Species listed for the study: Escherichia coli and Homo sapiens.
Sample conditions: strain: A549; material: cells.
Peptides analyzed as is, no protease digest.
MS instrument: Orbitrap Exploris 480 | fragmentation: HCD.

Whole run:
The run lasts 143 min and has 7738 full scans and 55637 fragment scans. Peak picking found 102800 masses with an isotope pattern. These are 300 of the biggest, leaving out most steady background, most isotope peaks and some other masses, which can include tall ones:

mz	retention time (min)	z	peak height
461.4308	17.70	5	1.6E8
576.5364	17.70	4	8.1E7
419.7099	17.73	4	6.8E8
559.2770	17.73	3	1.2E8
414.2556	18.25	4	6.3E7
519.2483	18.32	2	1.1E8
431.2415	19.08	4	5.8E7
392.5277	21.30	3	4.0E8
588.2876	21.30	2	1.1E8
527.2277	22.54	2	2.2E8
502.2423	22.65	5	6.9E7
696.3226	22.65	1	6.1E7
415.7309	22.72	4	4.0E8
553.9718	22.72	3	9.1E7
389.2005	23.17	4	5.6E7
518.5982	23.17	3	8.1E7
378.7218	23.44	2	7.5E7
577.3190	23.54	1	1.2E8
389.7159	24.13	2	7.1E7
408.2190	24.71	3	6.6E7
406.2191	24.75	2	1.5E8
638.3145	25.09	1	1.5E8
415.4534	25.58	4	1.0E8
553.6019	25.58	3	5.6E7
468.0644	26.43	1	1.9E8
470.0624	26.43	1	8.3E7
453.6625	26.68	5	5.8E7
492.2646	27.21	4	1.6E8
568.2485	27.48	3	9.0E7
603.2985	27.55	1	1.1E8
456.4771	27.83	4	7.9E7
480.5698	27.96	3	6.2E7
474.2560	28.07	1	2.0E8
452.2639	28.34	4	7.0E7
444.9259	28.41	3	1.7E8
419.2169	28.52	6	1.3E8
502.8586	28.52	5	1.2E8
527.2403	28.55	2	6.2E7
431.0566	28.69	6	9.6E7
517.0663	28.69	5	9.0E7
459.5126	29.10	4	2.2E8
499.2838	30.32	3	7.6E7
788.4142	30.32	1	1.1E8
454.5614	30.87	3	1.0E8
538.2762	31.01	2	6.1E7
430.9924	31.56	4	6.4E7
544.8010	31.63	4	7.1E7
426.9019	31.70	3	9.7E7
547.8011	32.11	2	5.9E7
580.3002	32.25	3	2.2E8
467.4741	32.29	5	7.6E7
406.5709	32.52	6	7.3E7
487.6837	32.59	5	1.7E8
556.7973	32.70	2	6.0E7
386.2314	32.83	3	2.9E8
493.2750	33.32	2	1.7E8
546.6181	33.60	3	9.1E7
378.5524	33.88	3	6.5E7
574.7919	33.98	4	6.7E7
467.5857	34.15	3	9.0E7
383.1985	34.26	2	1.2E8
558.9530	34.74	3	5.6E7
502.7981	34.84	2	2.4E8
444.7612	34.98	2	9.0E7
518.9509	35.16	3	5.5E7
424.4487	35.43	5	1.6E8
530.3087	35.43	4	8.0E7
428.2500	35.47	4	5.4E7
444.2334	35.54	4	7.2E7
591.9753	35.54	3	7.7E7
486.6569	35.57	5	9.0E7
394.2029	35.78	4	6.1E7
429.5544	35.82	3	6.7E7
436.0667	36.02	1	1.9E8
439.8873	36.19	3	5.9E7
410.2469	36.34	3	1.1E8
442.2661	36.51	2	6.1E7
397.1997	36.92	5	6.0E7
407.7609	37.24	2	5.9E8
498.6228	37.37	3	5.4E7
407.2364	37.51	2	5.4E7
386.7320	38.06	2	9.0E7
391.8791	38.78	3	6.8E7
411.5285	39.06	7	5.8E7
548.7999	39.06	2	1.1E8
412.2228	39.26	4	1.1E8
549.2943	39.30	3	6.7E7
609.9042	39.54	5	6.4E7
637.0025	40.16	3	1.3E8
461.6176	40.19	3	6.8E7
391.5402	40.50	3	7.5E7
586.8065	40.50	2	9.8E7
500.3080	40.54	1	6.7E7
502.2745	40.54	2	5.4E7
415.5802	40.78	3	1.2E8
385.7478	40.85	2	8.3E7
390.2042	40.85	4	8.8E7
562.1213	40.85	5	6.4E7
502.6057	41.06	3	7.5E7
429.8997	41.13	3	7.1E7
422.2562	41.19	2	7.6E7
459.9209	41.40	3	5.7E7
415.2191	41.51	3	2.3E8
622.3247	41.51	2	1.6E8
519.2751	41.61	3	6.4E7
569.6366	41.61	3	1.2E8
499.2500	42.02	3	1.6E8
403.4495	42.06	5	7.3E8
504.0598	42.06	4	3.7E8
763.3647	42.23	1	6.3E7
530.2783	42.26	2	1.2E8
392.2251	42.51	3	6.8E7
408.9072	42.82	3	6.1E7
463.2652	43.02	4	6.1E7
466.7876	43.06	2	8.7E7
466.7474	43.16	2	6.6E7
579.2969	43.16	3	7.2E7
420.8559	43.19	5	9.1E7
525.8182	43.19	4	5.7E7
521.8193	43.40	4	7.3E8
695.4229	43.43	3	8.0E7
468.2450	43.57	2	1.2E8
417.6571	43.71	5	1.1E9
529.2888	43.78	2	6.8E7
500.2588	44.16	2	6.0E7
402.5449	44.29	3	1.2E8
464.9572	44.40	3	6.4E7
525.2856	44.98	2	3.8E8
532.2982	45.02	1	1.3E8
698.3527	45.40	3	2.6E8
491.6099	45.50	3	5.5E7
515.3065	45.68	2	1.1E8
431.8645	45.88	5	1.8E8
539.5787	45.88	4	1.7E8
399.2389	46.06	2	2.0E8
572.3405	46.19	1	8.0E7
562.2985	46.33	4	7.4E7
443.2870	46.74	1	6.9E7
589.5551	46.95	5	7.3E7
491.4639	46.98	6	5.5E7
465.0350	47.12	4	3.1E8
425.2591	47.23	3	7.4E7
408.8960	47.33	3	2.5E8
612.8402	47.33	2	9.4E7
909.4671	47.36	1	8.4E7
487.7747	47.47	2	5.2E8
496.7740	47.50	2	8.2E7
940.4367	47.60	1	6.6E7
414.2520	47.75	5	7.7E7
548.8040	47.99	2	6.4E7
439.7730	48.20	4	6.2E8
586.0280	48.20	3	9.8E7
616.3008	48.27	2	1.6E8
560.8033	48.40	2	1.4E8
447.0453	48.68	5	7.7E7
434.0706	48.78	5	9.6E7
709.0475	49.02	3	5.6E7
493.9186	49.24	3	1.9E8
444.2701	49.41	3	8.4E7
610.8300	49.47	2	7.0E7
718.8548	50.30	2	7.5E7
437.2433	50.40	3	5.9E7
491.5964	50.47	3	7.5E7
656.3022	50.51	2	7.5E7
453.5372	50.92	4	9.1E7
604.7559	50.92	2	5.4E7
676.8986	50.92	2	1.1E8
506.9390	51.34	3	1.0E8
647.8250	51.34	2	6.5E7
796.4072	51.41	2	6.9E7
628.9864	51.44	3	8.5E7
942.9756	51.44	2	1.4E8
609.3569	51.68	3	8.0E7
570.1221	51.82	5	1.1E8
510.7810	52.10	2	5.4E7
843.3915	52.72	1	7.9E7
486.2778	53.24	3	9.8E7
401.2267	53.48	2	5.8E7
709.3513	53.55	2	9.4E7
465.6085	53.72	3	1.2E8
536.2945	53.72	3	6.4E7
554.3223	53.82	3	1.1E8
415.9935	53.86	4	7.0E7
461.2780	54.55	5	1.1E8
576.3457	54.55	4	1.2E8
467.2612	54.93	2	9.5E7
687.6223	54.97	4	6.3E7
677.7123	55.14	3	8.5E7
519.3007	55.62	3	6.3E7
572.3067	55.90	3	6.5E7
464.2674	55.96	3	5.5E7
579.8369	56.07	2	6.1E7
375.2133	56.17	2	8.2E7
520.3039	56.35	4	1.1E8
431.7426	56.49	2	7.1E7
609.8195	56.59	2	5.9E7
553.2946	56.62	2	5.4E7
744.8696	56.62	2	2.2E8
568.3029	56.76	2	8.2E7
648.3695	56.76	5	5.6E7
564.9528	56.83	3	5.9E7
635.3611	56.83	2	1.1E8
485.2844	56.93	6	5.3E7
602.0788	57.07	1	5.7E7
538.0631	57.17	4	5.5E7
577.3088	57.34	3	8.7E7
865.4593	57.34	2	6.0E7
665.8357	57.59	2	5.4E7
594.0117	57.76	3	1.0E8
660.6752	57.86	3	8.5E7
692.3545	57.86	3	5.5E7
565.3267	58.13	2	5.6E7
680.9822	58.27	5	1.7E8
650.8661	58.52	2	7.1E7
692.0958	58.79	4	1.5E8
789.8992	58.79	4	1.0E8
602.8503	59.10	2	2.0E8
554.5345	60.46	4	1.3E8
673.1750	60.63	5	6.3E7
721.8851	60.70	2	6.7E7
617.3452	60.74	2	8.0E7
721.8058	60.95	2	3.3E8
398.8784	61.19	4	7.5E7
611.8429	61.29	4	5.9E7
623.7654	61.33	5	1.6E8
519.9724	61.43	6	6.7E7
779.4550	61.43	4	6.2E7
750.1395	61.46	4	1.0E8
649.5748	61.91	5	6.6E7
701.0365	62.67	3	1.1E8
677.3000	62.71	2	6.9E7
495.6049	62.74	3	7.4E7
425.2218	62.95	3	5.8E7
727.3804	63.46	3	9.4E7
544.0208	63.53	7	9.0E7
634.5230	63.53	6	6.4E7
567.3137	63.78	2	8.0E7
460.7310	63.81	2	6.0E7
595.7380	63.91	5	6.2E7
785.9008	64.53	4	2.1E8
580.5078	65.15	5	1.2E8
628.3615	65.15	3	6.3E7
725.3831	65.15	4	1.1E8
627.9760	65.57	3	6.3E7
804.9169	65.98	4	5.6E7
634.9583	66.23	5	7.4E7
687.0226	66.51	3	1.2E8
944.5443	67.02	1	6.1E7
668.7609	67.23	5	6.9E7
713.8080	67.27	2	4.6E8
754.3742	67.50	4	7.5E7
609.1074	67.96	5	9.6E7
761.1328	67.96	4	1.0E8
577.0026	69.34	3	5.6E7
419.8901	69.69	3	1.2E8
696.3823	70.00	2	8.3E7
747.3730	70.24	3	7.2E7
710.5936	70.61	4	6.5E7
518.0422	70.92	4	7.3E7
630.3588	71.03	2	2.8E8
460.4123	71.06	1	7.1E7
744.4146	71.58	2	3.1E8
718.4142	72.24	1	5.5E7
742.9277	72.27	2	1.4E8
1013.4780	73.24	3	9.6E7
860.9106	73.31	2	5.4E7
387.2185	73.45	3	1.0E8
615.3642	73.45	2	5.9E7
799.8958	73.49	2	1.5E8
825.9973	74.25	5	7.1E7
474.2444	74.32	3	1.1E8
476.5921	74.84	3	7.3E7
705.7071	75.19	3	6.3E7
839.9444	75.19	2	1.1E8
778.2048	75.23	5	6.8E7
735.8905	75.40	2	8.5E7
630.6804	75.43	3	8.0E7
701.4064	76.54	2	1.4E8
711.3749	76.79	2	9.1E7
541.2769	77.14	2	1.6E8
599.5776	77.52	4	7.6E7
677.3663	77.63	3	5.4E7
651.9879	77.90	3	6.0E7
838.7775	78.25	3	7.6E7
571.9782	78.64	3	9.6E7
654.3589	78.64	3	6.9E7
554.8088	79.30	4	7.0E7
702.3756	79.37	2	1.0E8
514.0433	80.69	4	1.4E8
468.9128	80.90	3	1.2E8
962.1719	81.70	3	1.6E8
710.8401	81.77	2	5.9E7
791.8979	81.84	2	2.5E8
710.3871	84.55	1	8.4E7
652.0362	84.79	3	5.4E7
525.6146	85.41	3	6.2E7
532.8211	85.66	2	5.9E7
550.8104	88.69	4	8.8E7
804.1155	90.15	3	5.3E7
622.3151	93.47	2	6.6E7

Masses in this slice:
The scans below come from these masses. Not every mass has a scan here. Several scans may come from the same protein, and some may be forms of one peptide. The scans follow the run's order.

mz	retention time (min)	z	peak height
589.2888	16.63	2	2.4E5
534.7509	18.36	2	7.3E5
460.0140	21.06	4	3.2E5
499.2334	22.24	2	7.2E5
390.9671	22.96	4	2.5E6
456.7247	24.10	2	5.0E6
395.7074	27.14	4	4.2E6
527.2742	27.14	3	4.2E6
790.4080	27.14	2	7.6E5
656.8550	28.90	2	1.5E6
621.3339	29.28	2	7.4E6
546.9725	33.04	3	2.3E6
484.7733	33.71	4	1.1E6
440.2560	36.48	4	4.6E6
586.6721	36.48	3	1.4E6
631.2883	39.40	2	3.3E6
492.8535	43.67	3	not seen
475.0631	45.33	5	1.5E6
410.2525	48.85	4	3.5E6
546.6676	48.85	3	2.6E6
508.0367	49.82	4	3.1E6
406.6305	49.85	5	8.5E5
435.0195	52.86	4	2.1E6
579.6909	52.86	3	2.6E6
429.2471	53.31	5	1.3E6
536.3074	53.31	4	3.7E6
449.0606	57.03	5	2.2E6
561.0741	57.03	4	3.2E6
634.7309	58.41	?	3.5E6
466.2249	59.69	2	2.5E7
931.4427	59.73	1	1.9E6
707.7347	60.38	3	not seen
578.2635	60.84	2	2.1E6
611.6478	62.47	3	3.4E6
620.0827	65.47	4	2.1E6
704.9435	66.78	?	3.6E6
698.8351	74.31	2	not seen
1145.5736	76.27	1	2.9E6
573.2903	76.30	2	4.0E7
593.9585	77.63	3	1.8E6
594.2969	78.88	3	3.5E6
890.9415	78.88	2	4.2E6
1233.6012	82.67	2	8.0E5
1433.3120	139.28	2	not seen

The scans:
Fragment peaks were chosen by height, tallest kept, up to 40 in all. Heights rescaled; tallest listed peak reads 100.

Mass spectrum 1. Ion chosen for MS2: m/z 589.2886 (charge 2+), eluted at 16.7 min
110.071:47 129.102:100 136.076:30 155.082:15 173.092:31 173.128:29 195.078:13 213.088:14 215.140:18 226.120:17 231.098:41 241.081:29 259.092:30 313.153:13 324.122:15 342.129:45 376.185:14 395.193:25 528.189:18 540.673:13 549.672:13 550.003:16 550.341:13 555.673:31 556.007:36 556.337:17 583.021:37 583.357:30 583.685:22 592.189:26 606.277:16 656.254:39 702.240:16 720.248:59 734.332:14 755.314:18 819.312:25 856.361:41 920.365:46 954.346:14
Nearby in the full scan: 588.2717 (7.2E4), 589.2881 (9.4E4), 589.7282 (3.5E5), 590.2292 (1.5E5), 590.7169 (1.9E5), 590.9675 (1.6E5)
Potential peptides: {"ATASLQTEKDN": "highly likely, 90%"}
From: GA-binding protein alpha chain (GABPA, Q06546)
Fragment ions: b2-18 at 155.082, b2 at 173.092, b3-18 at 226.120, b4-18 at 313.153, y3 at 376.185, y5 at 606.277, y6 at 734.332

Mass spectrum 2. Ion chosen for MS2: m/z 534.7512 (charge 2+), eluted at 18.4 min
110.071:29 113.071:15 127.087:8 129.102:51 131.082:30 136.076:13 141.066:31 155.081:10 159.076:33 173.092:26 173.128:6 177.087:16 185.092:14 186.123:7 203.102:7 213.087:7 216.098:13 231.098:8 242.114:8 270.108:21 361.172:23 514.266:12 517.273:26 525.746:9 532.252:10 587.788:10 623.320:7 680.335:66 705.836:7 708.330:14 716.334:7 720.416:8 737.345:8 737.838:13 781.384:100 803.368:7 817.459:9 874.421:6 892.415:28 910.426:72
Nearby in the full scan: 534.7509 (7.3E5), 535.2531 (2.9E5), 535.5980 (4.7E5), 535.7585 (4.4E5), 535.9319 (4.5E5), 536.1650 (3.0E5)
Potential peptides: {"GTETYRPSSA": "almost certain, 99%"}
From: Importin subunit beta-1 (KPNB1, Q14974)
Fragment ions: a2 at 131.082, imm(Y) at 136.076, b2-18 at 141.066, b2 at 159.076, y2 at 177.087, int(PS) at 185.092, int(TE-28) at 203.102, int(TE-18) at 213.087, int(TE) at 231.098, b3-18 at 270.108, y4 at 361.172, y5 at 517.273, prec-18(2+) at 525.746, y6 at 680.335, b6 at 708.330, y7 at 781.384, b8 at 892.415, y8 at 910.426

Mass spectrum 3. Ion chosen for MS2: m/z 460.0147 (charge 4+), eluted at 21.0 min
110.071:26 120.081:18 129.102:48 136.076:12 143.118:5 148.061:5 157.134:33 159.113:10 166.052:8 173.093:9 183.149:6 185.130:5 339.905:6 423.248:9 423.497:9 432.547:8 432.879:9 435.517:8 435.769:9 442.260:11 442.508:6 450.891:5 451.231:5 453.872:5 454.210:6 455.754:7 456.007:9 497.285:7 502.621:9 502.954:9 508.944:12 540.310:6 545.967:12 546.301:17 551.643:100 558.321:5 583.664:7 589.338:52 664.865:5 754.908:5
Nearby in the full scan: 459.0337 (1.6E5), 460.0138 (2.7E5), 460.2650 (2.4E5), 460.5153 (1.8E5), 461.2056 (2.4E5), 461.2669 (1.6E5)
Potential peptides: unassigned

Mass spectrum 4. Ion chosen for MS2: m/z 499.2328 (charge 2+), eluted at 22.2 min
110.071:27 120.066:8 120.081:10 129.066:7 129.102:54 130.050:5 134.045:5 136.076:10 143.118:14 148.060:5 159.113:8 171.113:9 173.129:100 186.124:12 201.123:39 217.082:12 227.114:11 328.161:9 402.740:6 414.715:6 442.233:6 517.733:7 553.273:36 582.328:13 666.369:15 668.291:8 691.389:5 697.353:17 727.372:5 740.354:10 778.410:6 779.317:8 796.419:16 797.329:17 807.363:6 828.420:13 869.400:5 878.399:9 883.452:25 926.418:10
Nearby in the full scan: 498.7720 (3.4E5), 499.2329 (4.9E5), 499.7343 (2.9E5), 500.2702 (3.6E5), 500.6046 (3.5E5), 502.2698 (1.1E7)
Potential peptides: {"AGETRFTDT": "more likely than not, 80%"}
From: Elongation factor 2 (EEF2, P13639), if the peptide is right
Fragment ions: y1 at 120.066, imm(F) at 120.081, b2 at 129.066, y2-18 at 217.082, y6 at 740.354, y7 at 869.400, b8 at 878.399, y8 at 926.418

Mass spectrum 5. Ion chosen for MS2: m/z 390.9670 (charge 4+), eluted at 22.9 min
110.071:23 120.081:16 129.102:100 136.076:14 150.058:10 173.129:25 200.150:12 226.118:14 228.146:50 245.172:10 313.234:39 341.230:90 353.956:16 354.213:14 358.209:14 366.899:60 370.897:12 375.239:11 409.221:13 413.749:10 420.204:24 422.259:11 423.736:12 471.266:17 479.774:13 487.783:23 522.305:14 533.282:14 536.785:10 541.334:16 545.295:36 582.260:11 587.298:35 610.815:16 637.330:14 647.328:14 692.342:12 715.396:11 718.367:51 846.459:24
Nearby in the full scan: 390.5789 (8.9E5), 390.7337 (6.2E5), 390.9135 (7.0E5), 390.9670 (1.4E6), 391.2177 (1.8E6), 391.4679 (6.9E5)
Potential peptides: {"RAIMDKKANIRNM": "almost certain, 99%"}
From: Elongation factor 2 (EEF2, P13639)
Fragment ions: y1 at 150.058, a2 at 200.150, b2 at 228.146, a3 at 313.234, b3 at 341.230, y3 at 420.204, y7(2+) at 423.736, b12(3+) at 471.266, y8(2+) at 487.783, y4 at 533.282, y9-17(2+) at 536.785, y9(2+) at 545.295, b5 at 587.298, y10(2+) at 610.815, y5 at 647.328, b6 at 715.396, y6 at 718.367, y7 at 846.459

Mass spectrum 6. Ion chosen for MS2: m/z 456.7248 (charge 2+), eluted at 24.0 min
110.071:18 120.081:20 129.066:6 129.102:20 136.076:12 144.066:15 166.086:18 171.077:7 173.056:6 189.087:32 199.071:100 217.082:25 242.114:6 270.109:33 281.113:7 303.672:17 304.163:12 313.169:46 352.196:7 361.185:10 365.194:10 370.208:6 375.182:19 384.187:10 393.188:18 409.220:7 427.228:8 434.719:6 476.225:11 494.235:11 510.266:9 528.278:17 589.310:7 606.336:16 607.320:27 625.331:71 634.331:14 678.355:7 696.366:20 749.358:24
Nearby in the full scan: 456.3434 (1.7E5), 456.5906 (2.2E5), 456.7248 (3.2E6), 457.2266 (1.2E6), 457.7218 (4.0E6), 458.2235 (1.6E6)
Potential peptides: {"DTAPTGHTL": "almost certain, 99%"}
From: ATPase GET3 (GET3, O43681)
Fragment ions: imm(H) at 110.071, a2 at 189.087, b2-18 at 199.071, b2 at 217.082, b3-18 at 270.109, y6-18(2+) at 304.163, y6(2+) at 313.169, y3-18 at 352.196, y3 at 370.208, int(PTGH) at 393.188, y4-18 at 409.220, y4 at 427.228, int(PTGHT) at 494.235, y5-18 at 510.266, y5 at 528.278, y6-18 at 607.320, y6 at 625.331, y7-18 at 678.355, y7 at 696.366

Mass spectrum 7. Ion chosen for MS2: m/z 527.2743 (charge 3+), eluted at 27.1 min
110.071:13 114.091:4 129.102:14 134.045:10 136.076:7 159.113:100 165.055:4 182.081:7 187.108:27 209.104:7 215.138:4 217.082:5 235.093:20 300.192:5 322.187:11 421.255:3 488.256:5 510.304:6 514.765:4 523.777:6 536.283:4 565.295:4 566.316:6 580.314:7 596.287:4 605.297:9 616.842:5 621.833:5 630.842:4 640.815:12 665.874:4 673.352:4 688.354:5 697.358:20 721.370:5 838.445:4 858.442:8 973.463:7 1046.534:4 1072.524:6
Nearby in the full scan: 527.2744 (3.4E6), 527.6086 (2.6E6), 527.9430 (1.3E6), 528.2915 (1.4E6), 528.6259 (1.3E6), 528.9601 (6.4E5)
Potential peptides: {"SVIAHVDHGKSTLTD": "almost certain, 99%"}
From: Elongation factor 2 (EEF2, P13639)
Fragment ions: imm(H) at 110.071, y1 at 134.045, a2 at 159.113, b2 at 187.108, int(AH) at 209.104, int(TL) at 215.138, y2-18 at 217.082, y2 at 235.093, b3 at 300.192, int(IAH) at 322.187, int(VIAH) at 421.255, y11-18(2+) at 596.287, y11(2+) at 605.297, y12(2+) at 640.815, y13-18(2+) at 688.354, y13(2+) at 697.358, y7 at 721.370, y9 at 973.463, y10 at 1072.524

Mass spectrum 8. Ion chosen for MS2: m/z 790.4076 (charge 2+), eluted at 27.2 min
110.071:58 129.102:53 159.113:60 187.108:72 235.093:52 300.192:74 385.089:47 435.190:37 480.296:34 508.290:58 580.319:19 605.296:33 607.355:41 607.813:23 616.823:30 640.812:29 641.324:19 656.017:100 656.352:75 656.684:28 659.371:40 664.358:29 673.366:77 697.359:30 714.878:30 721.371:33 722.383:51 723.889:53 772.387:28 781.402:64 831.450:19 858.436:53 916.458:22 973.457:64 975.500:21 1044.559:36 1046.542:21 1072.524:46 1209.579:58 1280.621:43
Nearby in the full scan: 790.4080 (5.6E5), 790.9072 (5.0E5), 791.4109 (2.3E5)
Same neutral mass as scan 7, in a different charge state and at about the same time. The peaks in common include that scan's b3, y2, y7, y9, y10, y11(2+), y12(2+) and y13(2+).
Potential peptides: {"SVIAHVDHGKSTLTD": "almost certain, 99%"}
From: Elongation factor 2 (EEF2, P13639)
Fragment ions: imm(H) at 110.071, a2 at 159.113, b2 at 187.108, y2 at 235.093, b3 at 300.192, a5 at 480.296, b5 at 508.290, y11(2+) at 605.296, b6 at 607.355, b12-18(2+) at 607.813, b12(2+) at 616.823, y12(2+) at 640.812, y6 at 664.358, b13(2+) at 673.366, y13(2+) at 697.359, b14-18(2+) at 714.878, y7 at 721.371, b7 at 722.383, b14(2+) at 723.889, prec-18(2+) at 781.402, y8 at 858.436, b9 at 916.458, y9 at 973.457, b10 at 1044.559, y10 at 1072.524, y11 at 1209.579, y12 at 1280.621

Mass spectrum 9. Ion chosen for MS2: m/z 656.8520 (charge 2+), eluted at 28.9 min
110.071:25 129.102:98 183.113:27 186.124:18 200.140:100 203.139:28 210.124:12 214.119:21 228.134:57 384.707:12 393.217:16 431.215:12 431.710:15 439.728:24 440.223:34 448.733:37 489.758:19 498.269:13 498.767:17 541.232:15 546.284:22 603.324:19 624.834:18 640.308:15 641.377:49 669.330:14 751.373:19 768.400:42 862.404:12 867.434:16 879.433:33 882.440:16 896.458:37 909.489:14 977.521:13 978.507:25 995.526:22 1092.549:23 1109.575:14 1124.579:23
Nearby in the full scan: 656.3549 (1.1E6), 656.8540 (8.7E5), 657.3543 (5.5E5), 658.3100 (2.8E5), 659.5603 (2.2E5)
Potential peptides: {"SRVLANPGNSQVA": "highly likely, 90%"}
From: Importin subunit beta-1 (KPNB1, Q14974)
Fragment ions: b10-18(2+) at 489.758, b10(2+) at 498.767, b12-18(2+) at 603.324, b6 at 641.377, b9 at 909.489, b10-18 at 978.507, b11 at 1124.579

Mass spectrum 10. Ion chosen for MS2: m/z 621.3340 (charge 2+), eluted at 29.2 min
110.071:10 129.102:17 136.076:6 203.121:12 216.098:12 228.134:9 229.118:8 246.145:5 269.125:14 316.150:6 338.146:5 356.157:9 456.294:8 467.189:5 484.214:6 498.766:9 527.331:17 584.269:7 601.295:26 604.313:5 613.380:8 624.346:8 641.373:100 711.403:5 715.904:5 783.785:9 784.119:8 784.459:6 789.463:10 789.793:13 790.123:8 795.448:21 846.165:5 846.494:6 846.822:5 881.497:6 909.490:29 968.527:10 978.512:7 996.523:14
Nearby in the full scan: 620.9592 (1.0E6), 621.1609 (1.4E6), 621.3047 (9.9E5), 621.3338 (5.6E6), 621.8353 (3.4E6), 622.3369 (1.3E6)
Compared with scan 9, the neutral mass is about 71.04 Da lighter. The peaks in common include that scan's b6, b9 and b10(2+).
Potential peptides: {"SRVLANPGNSQV": "almost certain, 99%"}
From: Importin subunit beta-1 (KPNB1, Q14974)
Fragment ions: int(SQ) at 216.098, y2-18 at 228.134, y2-17 at 229.118, y2 at 246.145, int(NPG) at 269.125, y3-17 at 316.150, int(PGNS) at 356.157, b4 at 456.294, int(PGNSQ) at 484.214, b10(2+) at 498.766, b5 at 527.331, y6-17 at 584.269, y6 at 601.295, a6 at 613.380, b6-17 at 624.346, b6 at 641.373, b8 at 795.448, a9 at 881.497, b9 at 909.490, a10 at 968.527, b10-18 at 978.512, b10 at 996.523

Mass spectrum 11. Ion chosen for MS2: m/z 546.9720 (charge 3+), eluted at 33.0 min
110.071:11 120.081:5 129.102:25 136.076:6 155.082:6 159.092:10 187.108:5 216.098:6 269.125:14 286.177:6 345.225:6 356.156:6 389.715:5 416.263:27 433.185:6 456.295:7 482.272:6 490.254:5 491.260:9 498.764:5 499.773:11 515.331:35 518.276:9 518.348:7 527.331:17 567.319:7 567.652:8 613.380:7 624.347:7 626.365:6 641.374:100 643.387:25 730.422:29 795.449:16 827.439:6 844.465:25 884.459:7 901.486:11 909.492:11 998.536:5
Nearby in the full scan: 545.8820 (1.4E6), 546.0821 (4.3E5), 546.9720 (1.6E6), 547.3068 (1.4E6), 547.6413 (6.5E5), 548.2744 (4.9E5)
Against scan 9, this peptide measures about 326.20 Da heavier. Recurring here: that scan's b6, b9 and b10(2+).
Potential peptides: {"SRVLANPGNSQVARVA": "almost certain, 99%"}
From: Importin subunit beta-1 (KPNB1, Q14974)
Fragment ions: int(PG) at 155.082, int(SQ) at 216.098, int(NPG) at 269.125, y3 at 345.225, int(PGNS) at 356.156, b8-17(2+) at 389.715, y4 at 416.263, b4 at 456.295, b10-17(2+) at 490.254, y10-17(2+) at 491.260, b10(2+) at 498.764, y10(2+) at 499.773, y5 at 515.331, b5 at 527.331, a6 at 613.380, b6-17 at 624.347, y6-17 at 626.365, b6 at 641.374, y6 at 643.387, y7 at 730.422, b8 at 795.449, y8-17 at 827.439, y8 at 844.465, y9-17 at 884.459, y9 at 901.486, b9 at 909.492, y10 at 998.536

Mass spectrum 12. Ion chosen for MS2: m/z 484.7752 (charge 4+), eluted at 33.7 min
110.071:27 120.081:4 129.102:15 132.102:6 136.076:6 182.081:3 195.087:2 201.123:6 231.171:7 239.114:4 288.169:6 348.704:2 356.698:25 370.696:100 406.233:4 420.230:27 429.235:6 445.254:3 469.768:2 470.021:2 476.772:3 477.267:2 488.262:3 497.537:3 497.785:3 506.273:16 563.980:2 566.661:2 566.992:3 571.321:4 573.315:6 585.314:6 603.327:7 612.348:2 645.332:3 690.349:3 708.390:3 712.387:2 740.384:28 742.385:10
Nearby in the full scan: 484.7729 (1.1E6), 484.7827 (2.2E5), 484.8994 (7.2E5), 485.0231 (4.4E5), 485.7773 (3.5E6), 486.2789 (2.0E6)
Potential peptides: {"TLWYLPPLIVSLASYSL": "about even, 45%"}
From: Taste receptor type 2 member 3 (TAS2R3, Q9NYW6), if the peptide is right
Fragment ions: y1 at 132.102, imm(Y) at 136.076, y2-18 at 201.123, y7 at 740.384

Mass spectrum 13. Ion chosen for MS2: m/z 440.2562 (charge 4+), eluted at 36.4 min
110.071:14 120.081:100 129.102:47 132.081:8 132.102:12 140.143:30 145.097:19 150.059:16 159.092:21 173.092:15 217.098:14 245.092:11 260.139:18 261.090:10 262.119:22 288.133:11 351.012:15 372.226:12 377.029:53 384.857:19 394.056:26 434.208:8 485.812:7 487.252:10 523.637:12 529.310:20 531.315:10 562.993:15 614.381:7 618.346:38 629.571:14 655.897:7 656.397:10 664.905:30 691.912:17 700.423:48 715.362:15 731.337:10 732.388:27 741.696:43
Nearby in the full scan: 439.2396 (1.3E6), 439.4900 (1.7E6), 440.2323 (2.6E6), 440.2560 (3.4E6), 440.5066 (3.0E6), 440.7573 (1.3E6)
Potential peptides: {"ATWATKELRKLKNQA": "highly likely, 90%"}
From: Importin subunit beta-1 (KPNB1, Q14974)
Fragment ions: a2 at 145.097, imm(W) at 159.092, b2 at 173.092, y8(2+) at 485.812, y13(3+) at 529.310, y14(3+) at 562.993, y10(2+) at 614.381, y11-18(2+) at 655.897, y11-17(2+) at 656.397, y11(2+) at 664.905, y12-17(2+) at 691.912, y12(2+) at 700.423

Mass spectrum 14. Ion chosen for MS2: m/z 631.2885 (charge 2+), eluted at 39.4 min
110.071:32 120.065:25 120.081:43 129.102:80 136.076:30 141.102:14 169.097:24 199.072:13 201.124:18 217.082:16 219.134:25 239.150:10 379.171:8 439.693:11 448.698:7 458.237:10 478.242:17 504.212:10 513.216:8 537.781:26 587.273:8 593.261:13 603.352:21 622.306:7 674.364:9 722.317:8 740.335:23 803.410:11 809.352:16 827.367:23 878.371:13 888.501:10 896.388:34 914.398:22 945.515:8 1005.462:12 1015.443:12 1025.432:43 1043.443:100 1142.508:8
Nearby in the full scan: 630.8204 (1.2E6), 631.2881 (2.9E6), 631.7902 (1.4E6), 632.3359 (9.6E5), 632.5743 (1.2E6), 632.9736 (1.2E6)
Potential peptides: {"SPGHVDFSSEVT": "almost certain, 99%"}
From: Elongation factor 2 (EEF2, P13639)
Fragment ions: imm(H) at 110.071, y1 at 120.065, imm(F) at 120.081, int(SE-18) at 199.072, y2-18 at 201.124, int(SE) at 217.082, y2 at 219.134, b4 at 379.171, b9-18(2+) at 448.698, b5 at 478.242, b10-18(2+) at 513.216, b6 at 593.261, b7-18 at 722.317, b7 at 740.335, b8-18 at 809.352, b8 at 827.367, b9-18 at 896.388, b9 at 914.398, a10 at 1015.443, b10-18 at 1025.432, b10 at 1043.443, b11 at 1142.508

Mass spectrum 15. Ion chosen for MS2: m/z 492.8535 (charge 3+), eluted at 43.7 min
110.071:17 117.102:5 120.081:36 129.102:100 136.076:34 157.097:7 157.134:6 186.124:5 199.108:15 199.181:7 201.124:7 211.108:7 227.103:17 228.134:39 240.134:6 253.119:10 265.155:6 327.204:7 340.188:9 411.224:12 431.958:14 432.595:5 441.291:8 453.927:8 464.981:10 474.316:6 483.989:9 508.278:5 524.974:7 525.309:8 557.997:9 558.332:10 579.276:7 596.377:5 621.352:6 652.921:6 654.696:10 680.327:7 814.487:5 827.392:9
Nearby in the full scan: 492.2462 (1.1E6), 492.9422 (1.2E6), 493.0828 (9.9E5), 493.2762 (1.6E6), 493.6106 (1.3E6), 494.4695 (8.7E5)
Potential peptides: no confident match

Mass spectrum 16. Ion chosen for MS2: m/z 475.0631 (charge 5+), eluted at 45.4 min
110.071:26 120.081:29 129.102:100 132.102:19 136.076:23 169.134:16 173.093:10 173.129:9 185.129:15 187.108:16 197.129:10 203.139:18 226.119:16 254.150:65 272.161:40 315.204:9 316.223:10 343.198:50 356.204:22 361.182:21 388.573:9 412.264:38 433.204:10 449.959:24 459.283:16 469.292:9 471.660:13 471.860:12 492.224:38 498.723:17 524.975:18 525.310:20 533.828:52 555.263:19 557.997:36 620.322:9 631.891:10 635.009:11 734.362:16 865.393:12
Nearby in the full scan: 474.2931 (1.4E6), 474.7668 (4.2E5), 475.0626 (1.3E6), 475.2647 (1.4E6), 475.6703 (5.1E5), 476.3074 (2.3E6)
Potential peptides: {"RQAIAERIKPVLMMNKMDRA": "almost certain, 99%"}
From: Elongation factor 2 (EEF2, P13639)
Fragment ions: b3 at 356.204, y3 at 361.182, b10(3+) at 388.573, y7(2+) at 433.204, b12(3+) at 459.283, b4 at 469.292, prec-17(5+) at 471.660, prec-17(5+) 13C at 471.860, y4 at 492.224, y8(2+) at 498.723, b9-17(2+) at 525.310, b9(2+) at 533.828, y9(2+) at 555.263, y5 at 620.322, b11(2+) at 631.891, y16(3+) at 635.009, y6 at 734.362, y7 at 865.393

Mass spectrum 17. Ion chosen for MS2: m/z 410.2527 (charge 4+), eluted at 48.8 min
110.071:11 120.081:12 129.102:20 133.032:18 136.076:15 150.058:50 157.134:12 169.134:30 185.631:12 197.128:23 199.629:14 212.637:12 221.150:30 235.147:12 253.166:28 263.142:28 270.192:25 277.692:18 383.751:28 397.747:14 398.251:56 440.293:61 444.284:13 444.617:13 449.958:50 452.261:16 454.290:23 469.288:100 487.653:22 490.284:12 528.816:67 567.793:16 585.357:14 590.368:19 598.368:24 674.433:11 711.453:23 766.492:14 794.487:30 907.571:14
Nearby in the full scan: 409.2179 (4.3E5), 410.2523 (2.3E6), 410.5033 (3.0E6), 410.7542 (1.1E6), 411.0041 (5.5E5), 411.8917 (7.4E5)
Potential peptides: {"LRQAIAERIKPVLM": "almost certain, 99%"}
From: Elongation factor 2 (EEF2, P13639)
Fragment ions: y1 at 150.058, int(PV-28) at 169.134, int(PV) at 197.128, b3(2+) at 199.629, b4(2+) at 235.147, b2-17 at 253.166, y2 at 263.142, b2 at 270.192, b3 at 398.251, b4-17 at 452.261, b4 at 469.288, y9(2+) at 528.816, y10(2+) at 585.357, b10(2+) at 590.368

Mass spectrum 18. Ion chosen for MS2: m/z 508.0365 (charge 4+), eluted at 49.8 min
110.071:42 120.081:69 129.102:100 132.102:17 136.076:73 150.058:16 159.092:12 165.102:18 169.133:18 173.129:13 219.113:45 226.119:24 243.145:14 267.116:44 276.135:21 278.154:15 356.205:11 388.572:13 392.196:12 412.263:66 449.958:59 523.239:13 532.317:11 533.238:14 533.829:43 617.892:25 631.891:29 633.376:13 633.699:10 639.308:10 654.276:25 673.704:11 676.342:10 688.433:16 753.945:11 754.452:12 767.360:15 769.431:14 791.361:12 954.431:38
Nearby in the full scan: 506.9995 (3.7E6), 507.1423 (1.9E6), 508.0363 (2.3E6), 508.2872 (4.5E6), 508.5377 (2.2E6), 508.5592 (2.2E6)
Against scan 16, the neutral mass is about 342.16 Da lighter. Shared peaks include scan 16's b3, b9(2+), b10(3+) and b11(2+). Moved by the same mass: that scan's y4 to 150.058 (y1 here), y5 to 278.154 (y2 here), y6 to 392.196 (y3 here), y7 to 523.239 (y4 here).
Potential peptides: {"RQAIAERIKPVLMMNKM": "almost certain, 99%"}
From: Elongation factor 2 (EEF2, P13639)
Fragment ions: y1 at 150.058, y2 at 278.154, b3 at 356.205, b10(3+) at 388.572, y3 at 392.196, y4 at 523.239, b9(2+) at 533.829, b11(2+) at 631.891, y5 at 654.276, b12(2+) at 688.433, b13(2+) at 753.945, b13(2+) 13C at 754.452, y6 at 767.360

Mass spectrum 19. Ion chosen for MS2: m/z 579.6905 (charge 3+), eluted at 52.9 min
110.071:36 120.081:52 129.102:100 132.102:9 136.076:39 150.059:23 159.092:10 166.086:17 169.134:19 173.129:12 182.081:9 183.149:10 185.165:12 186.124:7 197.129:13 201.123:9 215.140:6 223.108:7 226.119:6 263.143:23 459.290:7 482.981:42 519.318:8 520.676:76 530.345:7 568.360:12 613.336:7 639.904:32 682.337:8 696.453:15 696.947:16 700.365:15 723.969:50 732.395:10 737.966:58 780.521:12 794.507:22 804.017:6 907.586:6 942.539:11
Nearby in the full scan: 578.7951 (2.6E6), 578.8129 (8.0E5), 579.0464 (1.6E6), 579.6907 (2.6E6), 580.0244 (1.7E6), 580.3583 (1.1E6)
Compared with scan 17, the neutral mass is about 99.07 Da heavier. Shared peaks include scan 17's y1 and y2. Moved by the same mass, divided by the ion's charge: that scan's b4 to 568.360 (b5 here), b10(2+) to 639.904 (b11(2+) here).
Potential peptides: {"VLRQAIAERIKPVLM": "highly likely, 90%"}
From: Elongation factor 2 (EEF2, P13639)
Fragment ions: y1 at 150.059, a2 at 185.165, y2 at 263.143, b9(2+) at 519.318, b5 at 568.360, b11(2+) at 639.904, b13(2+) at 737.966, b14(2+) at 794.507

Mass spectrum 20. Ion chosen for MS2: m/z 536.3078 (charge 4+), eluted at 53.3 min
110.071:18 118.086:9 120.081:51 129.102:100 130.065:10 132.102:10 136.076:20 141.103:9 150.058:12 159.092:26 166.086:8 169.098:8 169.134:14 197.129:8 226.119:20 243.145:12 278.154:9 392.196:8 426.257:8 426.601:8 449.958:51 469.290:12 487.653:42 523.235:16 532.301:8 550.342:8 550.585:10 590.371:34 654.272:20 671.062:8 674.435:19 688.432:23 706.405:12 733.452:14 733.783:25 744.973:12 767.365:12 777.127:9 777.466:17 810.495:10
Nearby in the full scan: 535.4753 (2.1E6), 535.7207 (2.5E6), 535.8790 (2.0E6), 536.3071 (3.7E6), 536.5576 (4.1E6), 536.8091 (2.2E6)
Relative to scan 18, the neutral mass is about 113.09 Da heavier. The peaks in common include scan 18's y1, y2, y3, y4, y5 and y6. Moved by the same mass, divided by the ion's charge: that scan's b3 to 469.290 (b4 here), b9(2+) to 590.371 (b10(2+) here), b11(2+) to 688.432 (b12(2+) here), b12(2+) to 744.973 (b13(2+) here), b13(2+) to 810.495 (b14(2+) here).
Potential peptides: {"LRQAIAERIKPVLMMNKM": "highly likely, 90%"}
From: Elongation factor 2 (EEF2, P13639)
Fragment ions: y1 at 150.058, y2 at 278.154, y3 at 392.196, b4 at 469.290, y4 at 523.235, b10(2+) at 590.371, y5 at 654.272, b12(2+) at 688.432, b13(2+) at 744.973, y6 at 767.365, b14(2+) at 810.495

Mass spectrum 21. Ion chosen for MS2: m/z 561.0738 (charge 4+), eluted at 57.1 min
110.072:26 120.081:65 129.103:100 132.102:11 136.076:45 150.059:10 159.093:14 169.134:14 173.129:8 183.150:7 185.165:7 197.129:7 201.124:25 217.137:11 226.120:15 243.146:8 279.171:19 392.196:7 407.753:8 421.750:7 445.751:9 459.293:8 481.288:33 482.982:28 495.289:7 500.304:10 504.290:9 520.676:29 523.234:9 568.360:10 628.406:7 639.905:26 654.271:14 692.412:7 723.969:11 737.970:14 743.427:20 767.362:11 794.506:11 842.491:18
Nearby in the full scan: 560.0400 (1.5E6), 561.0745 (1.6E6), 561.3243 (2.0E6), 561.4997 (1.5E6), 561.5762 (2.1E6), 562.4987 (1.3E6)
Relative to scan 20, this peptide measures about 99.06 Da heavier. Shared peaks include scan 20's y1, y3, y4, y5 and y6. Moved by the same mass, divided by the ion's charge: that scan's b4 to 568.360 (b5 here), b10(2+) to 639.905 (b11(2+) here), b12(2+) to 737.970 (b13(2+) here), b13(2+) to 794.506 (b14(2+) here).
Potential peptides: {"VLRQAIAERIKPVLMMNKM": "highly likely, 90%"}
From: Elongation factor 2 (EEF2, P13639)
Fragment ions: y1 at 150.059, a2 at 185.165, y3 at 392.196, b12(3+) at 459.293, y4 at 523.234, b5 at 568.360, b11(2+) at 639.905, y5 at 654.271, b13(2+) at 737.970, y6 at 767.362, b14(2+) at 794.506

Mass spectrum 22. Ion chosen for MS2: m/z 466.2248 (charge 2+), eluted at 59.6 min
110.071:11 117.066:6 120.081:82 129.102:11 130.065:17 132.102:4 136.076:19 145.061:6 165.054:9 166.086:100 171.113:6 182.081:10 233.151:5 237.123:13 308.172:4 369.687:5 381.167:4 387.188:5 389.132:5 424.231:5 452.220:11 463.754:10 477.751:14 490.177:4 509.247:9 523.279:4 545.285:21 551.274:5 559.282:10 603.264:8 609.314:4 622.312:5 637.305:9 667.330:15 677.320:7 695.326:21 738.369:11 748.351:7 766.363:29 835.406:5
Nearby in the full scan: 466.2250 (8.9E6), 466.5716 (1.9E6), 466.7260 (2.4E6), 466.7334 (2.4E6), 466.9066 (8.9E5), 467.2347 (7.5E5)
Potential peptides: {"GSGLHGWAF": "almost certain, 99%"}
From: Elongation factor 2 (EEF2, P13639)
Fragment ions: imm(H) at 110.071, a2 at 117.066, imm(F) at 120.081, b2 at 145.061, y1 at 166.086, int(GL) at 171.113, y2 at 237.123, int(GLH) at 308.172, int(HGW) at 381.167, b6 at 509.247, a7 at 667.330, b7-18 at 677.320, b7 at 695.326, a8 at 738.369, b8-18 at 748.351, b8 at 766.363

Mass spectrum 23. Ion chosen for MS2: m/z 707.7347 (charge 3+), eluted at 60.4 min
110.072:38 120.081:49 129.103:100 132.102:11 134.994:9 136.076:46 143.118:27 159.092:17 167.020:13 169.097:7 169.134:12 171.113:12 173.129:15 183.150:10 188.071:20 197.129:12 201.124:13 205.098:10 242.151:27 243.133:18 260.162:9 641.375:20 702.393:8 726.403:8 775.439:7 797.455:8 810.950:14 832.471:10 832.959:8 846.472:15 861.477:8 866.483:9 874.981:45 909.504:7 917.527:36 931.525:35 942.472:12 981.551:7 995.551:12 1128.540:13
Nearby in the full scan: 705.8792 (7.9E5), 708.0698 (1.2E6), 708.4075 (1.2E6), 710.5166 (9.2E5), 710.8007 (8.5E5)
Potential peptides: {"SRVLANPGNSQVARVAAGLQI": "highly likely, 90%"}
From: Importin subunit beta-1 (KPNB1, Q14974)
Fragment ions: y1 at 132.102, y2-18 at 242.151, y2-17 at 243.133, y2 at 260.162, b6 at 641.375, b15(2+) at 775.439, b16(2+) at 810.950, b17(2+) at 846.472, b18(2+) at 874.981, b9 at 909.504, b19(2+) at 931.525, b20(2+) at 995.551

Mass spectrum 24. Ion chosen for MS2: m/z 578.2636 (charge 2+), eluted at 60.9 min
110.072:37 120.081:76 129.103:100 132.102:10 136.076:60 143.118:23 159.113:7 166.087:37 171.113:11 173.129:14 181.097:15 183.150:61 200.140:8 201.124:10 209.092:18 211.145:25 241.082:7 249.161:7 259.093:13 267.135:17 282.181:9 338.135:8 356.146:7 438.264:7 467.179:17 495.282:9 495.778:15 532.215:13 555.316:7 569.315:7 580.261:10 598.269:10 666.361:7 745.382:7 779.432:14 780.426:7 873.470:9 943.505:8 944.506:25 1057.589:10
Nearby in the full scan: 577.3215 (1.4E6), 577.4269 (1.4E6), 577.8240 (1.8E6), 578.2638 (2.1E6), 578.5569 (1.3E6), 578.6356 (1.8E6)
Potential peptides: {"EPEELYQTF": "almost certain, 99%"}
From: Elongation factor 2 (EEF2, P13639)
Fragment ions: imm(F) at 120.081, imm(Y) at 136.076, y1 at 166.087, b2-18 at 209.092, y2 at 267.135, b3-18 at 338.135, b3 at 356.146, b4-18 at 467.179, b5-18 at 580.261, b5 at 598.269

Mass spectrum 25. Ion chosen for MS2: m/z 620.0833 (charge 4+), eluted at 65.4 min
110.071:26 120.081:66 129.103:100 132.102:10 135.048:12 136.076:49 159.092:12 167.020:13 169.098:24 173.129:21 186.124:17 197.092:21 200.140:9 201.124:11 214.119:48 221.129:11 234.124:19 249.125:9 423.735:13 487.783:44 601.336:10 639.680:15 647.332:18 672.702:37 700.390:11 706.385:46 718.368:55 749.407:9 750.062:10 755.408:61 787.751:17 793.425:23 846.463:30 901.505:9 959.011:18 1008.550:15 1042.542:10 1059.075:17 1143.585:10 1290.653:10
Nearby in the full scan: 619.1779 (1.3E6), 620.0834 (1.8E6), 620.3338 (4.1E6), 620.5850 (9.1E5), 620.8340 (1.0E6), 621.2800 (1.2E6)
Relative to scan 5, the neutral mass is about 916.47 Da heavier. The peaks in common include that scan's y5, y6, y7, y7(2+) and y8(2+).
Potential peptides: {"VNFTVDQIRAIMDKKANIRNM": "almost certain, 99%"}
From: Elongation factor 2 (EEF2, P13639)
Fragment ions: imm(F) at 120.081, int(TV-28) at 173.129, a2 at 186.124, b2-17 at 197.092, int(KA) at 200.140, int(TV) at 201.124, b2 at 214.119, int(FT-28) at 221.129, int(FT) at 249.125, y7(2+) at 423.735, y8(2+) at 487.783, y15(3+) at 601.336, y16(3+) at 639.680, y5 at 647.332, y17(3+) at 672.702, y18(3+) at 706.385, y6 at 718.368, y19(3+) at 755.408, y20(3+) at 793.425, y7 at 846.463, y15(2+) at 901.505, y16(2+) at 959.011, y17(2+) at 1008.550, y18(2+) at 1059.075

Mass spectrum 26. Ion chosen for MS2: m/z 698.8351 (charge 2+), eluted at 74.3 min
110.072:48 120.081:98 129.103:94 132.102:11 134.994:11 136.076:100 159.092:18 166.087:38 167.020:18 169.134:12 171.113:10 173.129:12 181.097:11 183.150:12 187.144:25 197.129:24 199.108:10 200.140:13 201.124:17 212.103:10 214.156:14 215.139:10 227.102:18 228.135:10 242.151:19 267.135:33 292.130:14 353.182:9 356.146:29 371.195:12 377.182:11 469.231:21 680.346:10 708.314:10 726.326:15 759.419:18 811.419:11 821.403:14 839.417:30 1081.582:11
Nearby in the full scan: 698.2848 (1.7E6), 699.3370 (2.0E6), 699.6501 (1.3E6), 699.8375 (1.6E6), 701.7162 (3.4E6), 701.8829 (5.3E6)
Against scan 24, the neutral mass is about 241.14 Da heavier. Shared peaks include that scan's y1 and y2. Moved by the same mass: that scan's b5 to 839.417 (b7 here).
Potential peptides: {"QLEPEELYQTF": "almost certain, 99%"}
From: Elongation factor 2 (EEF2, P13639)
Fragment ions: imm(F) at 120.081, imm(Y) at 136.076, y1 at 166.087, int(EP-28) at 199.108, a2 at 214.156, int(EP) at 227.102, b2 at 242.151, y2 at 267.135, int(YQ) at 292.130, b3-18 at 353.182, int(EPE) at 356.146, b3 at 371.195, y3-18 at 377.182, int(LEPE) at 469.231, b6 at 726.326, a7 at 811.419, b7-18 at 821.403, b7 at 839.417

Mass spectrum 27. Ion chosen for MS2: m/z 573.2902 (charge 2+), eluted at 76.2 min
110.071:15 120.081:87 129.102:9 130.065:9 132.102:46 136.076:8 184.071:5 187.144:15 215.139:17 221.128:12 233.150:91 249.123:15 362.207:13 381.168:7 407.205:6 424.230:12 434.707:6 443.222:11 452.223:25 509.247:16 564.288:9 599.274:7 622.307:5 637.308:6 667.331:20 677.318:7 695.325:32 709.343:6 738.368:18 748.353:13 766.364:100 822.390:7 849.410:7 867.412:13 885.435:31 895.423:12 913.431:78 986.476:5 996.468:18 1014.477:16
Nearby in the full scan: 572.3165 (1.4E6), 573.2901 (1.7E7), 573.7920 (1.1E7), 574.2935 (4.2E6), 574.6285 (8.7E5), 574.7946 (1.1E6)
Against scan 22, this peptide measures about 214.13 Da heavier. Shared peaks include that scan's b6, b7 and b8.
Potential peptides: {"GSGLHGWAFTL": "almost certain, 99%"}
From: Elongation factor 2 (EEF2, P13639)
Fragment ions: imm(H) at 110.071, imm(F) at 120.081, y1 at 132.102, b3-18 at 184.071, y2-18 at 215.139, int(FT-28) at 221.128, y2 at 233.150, int(FT) at 249.123, y3-18 at 362.207, int(HGW) at 381.168, y7-18(2+) at 407.205, a5 at 424.230, b5 at 452.223, b6 at 509.247, prec-18(2+) at 564.288, a7 at 667.331, b7-18 at 677.318, b7 at 695.325, a8 at 738.368, b8-18 at 748.353, b8 at 766.364, a9 at 885.435, b9-18 at 895.423, b9 at 913.431, b10-18 at 996.468, b10 at 1014.477

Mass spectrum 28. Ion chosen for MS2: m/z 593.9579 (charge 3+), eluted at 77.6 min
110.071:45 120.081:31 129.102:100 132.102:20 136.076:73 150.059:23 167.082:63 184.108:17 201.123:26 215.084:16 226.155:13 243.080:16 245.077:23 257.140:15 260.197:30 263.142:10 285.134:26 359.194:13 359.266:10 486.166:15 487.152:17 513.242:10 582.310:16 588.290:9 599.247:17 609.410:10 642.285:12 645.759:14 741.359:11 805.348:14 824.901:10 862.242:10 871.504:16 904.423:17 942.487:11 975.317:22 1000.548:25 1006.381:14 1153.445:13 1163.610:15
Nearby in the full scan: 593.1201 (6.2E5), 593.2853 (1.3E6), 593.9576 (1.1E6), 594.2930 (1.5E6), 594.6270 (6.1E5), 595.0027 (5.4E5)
Potential peptides: {"QMEDLYEDFHIVKL": "almost certain, 99%"}
From: ATPase GET3 (GET3, O43681)
Fragment ions: imm(H) at 110.071, imm(F) at 120.081, y1 at 132.102, imm(Y) at 136.076, b2-17 at 243.080, int(ED) at 245.077, int(FH-28) at 257.140, y2 at 260.197, int(FH) at 285.134, y3 at 359.266, b4-18 at 486.166, b4-17 at 487.152, y9(2+) at 582.310, prec-17(3+) at 588.290, b5-18 at 599.247, y5 at 609.410, b10-18(2+) at 645.759, y7 at 871.504, y8 at 1000.548, b8-18 at 1006.381, b9-18 at 1153.445, y9 at 1163.610

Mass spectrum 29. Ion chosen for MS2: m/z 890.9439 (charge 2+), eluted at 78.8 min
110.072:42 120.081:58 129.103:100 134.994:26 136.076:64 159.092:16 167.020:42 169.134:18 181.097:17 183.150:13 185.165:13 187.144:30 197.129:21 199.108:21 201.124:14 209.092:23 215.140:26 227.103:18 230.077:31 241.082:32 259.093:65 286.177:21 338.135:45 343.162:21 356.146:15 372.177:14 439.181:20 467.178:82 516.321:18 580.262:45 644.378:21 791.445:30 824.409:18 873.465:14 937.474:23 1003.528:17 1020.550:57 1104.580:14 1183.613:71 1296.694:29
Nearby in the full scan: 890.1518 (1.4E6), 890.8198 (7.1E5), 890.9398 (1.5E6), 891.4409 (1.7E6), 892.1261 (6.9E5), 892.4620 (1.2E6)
Potential peptides: {"EPEELYQTFQRIVE": "almost certain, 99%"}
From: Elongation factor 2 (EEF2, P13639)
Fragment ions: imm(F) at 120.081, imm(Y) at 136.076, a2 at 199.108, b2-18 at 209.092, b2 at 227.103, int(EE-18) at 241.082, int(EE) at 259.093, b3-18 at 338.135, b3 at 356.146, int(EEL) at 372.177, b4-18 at 467.178, y4 at 516.321, b5-18 at 580.262, y5 at 644.378, y6 at 791.445, y8-17 at 1003.528, y8 at 1020.550, y9 at 1183.613, y10 at 1296.694

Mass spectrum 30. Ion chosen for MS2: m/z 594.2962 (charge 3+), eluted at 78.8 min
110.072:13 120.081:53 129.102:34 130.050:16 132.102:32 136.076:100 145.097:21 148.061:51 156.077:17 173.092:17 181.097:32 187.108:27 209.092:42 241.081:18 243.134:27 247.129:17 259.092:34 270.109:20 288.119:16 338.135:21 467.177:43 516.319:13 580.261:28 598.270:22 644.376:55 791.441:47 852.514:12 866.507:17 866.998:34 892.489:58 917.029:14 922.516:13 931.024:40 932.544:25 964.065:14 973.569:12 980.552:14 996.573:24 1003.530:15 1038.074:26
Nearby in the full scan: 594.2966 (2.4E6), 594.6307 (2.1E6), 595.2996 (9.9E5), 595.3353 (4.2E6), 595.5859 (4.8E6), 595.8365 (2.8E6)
The same neutral mass as scan 29, in a different charge state and at about the same time. Recurring here: scan 29's y4, y5 and y6.
Potential peptides: {"EPEELYQTFQRIVE": "almost certain, 99%"}
From: Elongation factor 2 (EEF2, P13639)
Fragment ions: imm(F) at 120.081, y1-18 at 130.050, imm(Y) at 136.076, y1 at 148.061, b2-18 at 209.092, int(EE-18) at 241.081, int(EL) at 243.134, y2 at 247.129, int(EE) at 259.092, b3-18 at 338.135, b4-18 at 467.177, y4 at 516.319, b5-18 at 580.261, b5 at 598.270, y5 at 644.376, y6 at 791.441, y7 at 892.489, y8-17 at 1003.530

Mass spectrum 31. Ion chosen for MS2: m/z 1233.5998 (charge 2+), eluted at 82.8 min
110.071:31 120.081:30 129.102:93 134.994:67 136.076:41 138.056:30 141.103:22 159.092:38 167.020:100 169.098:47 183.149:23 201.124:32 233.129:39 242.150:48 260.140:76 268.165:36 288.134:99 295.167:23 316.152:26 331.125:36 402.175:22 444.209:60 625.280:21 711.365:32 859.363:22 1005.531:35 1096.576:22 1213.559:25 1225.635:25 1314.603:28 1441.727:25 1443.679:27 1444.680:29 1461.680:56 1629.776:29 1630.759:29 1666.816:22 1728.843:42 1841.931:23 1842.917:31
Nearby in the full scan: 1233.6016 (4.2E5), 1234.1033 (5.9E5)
Potential peptides: not identified

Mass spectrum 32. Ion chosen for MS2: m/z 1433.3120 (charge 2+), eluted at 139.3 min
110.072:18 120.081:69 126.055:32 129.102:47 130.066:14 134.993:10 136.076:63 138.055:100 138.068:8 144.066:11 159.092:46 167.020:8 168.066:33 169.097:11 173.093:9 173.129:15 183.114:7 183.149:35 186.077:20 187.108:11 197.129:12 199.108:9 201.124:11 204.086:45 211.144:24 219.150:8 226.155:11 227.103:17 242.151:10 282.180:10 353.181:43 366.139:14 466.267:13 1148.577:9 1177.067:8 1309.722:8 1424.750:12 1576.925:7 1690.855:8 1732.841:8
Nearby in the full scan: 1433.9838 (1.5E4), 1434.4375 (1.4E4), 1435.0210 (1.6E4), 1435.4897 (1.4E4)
Potential peptides: not identified

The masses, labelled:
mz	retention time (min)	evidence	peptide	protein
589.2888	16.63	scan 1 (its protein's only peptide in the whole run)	ATASLQTEKDN	GABPA (rests on one peptide)
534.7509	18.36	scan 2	GTETYRPSSA	KPNB1
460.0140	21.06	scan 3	unassigned	-
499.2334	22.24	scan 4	AGETRFTDT (uncertain)	EEF2, if the peptide is right
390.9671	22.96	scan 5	RAIMDKKANIRNM	EEF2
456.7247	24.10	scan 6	DTAPTGHTL	GET3
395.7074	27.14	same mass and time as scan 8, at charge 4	SVIAHVDHGKSTLTD	EEF2
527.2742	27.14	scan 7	SVIAHVDHGKSTLTD	EEF2
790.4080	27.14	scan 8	SVIAHVDHGKSTLTD	EEF2
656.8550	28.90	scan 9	SRVLANPGNSQVA	KPNB1
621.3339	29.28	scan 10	SRVLANPGNSQV	KPNB1
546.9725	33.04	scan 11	SRVLANPGNSQVARVA	KPNB1
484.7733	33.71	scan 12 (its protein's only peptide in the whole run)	TLWYLPPLIVSLASYSL (only a guess)	TAS2R3, if the peptide is right (rests on one peptide)
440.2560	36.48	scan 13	ATWATKELRKLKNQA	KPNB1
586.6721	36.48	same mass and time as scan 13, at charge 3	ATWATKELRKLKNQA	KPNB1
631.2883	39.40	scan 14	SPGHVDFSSEVT	EEF2
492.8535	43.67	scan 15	unassigned	-
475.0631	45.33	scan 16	RQAIAERIKPVLMMNKMDRA	EEF2
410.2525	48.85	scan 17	LRQAIAERIKPVLM	EEF2
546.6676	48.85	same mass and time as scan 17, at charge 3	LRQAIAERIKPVLM	EEF2
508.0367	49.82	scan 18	RQAIAERIKPVLMMNKM	EEF2
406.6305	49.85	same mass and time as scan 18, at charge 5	RQAIAERIKPVLMMNKM	EEF2
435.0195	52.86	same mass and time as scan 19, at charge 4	VLRQAIAERIKPVLM	EEF2
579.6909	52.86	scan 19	VLRQAIAERIKPVLM	EEF2
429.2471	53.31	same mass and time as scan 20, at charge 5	LRQAIAERIKPVLMMNKM	EEF2
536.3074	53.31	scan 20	LRQAIAERIKPVLMMNKM	EEF2
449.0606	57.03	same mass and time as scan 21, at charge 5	VLRQAIAERIKPVLMMNKM	EEF2
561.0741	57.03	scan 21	VLRQAIAERIKPVLMMNKM	EEF2
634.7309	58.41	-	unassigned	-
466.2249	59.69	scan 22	GSGLHGWAF	EEF2
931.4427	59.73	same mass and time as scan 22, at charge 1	GSGLHGWAF	EEF2
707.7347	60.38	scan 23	SRVLANPGNSQVARVAAGLQI	KPNB1
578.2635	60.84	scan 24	EPEELYQTF	EEF2
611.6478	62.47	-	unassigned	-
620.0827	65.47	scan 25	VNFTVDQIRAIMDKKANIRNM	EEF2
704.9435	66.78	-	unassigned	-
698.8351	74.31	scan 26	QLEPEELYQTF	EEF2
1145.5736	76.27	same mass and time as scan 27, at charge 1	GSGLHGWAFTL	EEF2
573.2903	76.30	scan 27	GSGLHGWAFTL	EEF2
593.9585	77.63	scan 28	QMEDLYEDFHIVKL	GET3
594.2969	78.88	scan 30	EPEELYQTFQRIVE	EEF2
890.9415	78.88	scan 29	EPEELYQTFQRIVE	EEF2
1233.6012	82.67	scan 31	unassigned	-
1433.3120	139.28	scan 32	unassigned	-

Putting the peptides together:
- Scans 2, 9, 10, 11, 13 and 23: 6 peptides of Importin subunit beta-1 (KPNB1, Q14974). These scans cover residues 41-61, 100-109 and 862-876 of its 876 residues.
- Scans 5, 7, 8, 14, 16, 17, 18, 19, 20, 21, 22, 24, 25, 26, 27, 29 and 30: 15 peptides of Elongation factor 2 (EEF2, P13639). These scans cover residues 2-37, 105-116, 142-163, 168-183 and 215-225 of its 858 residues. Scan 4 may belong here too.
- Scans 6 and 28: 2 peptides of ATPase GET3 (GET3, O43681). These scans cover residues 166-174 and 305-318 of its 348 residues.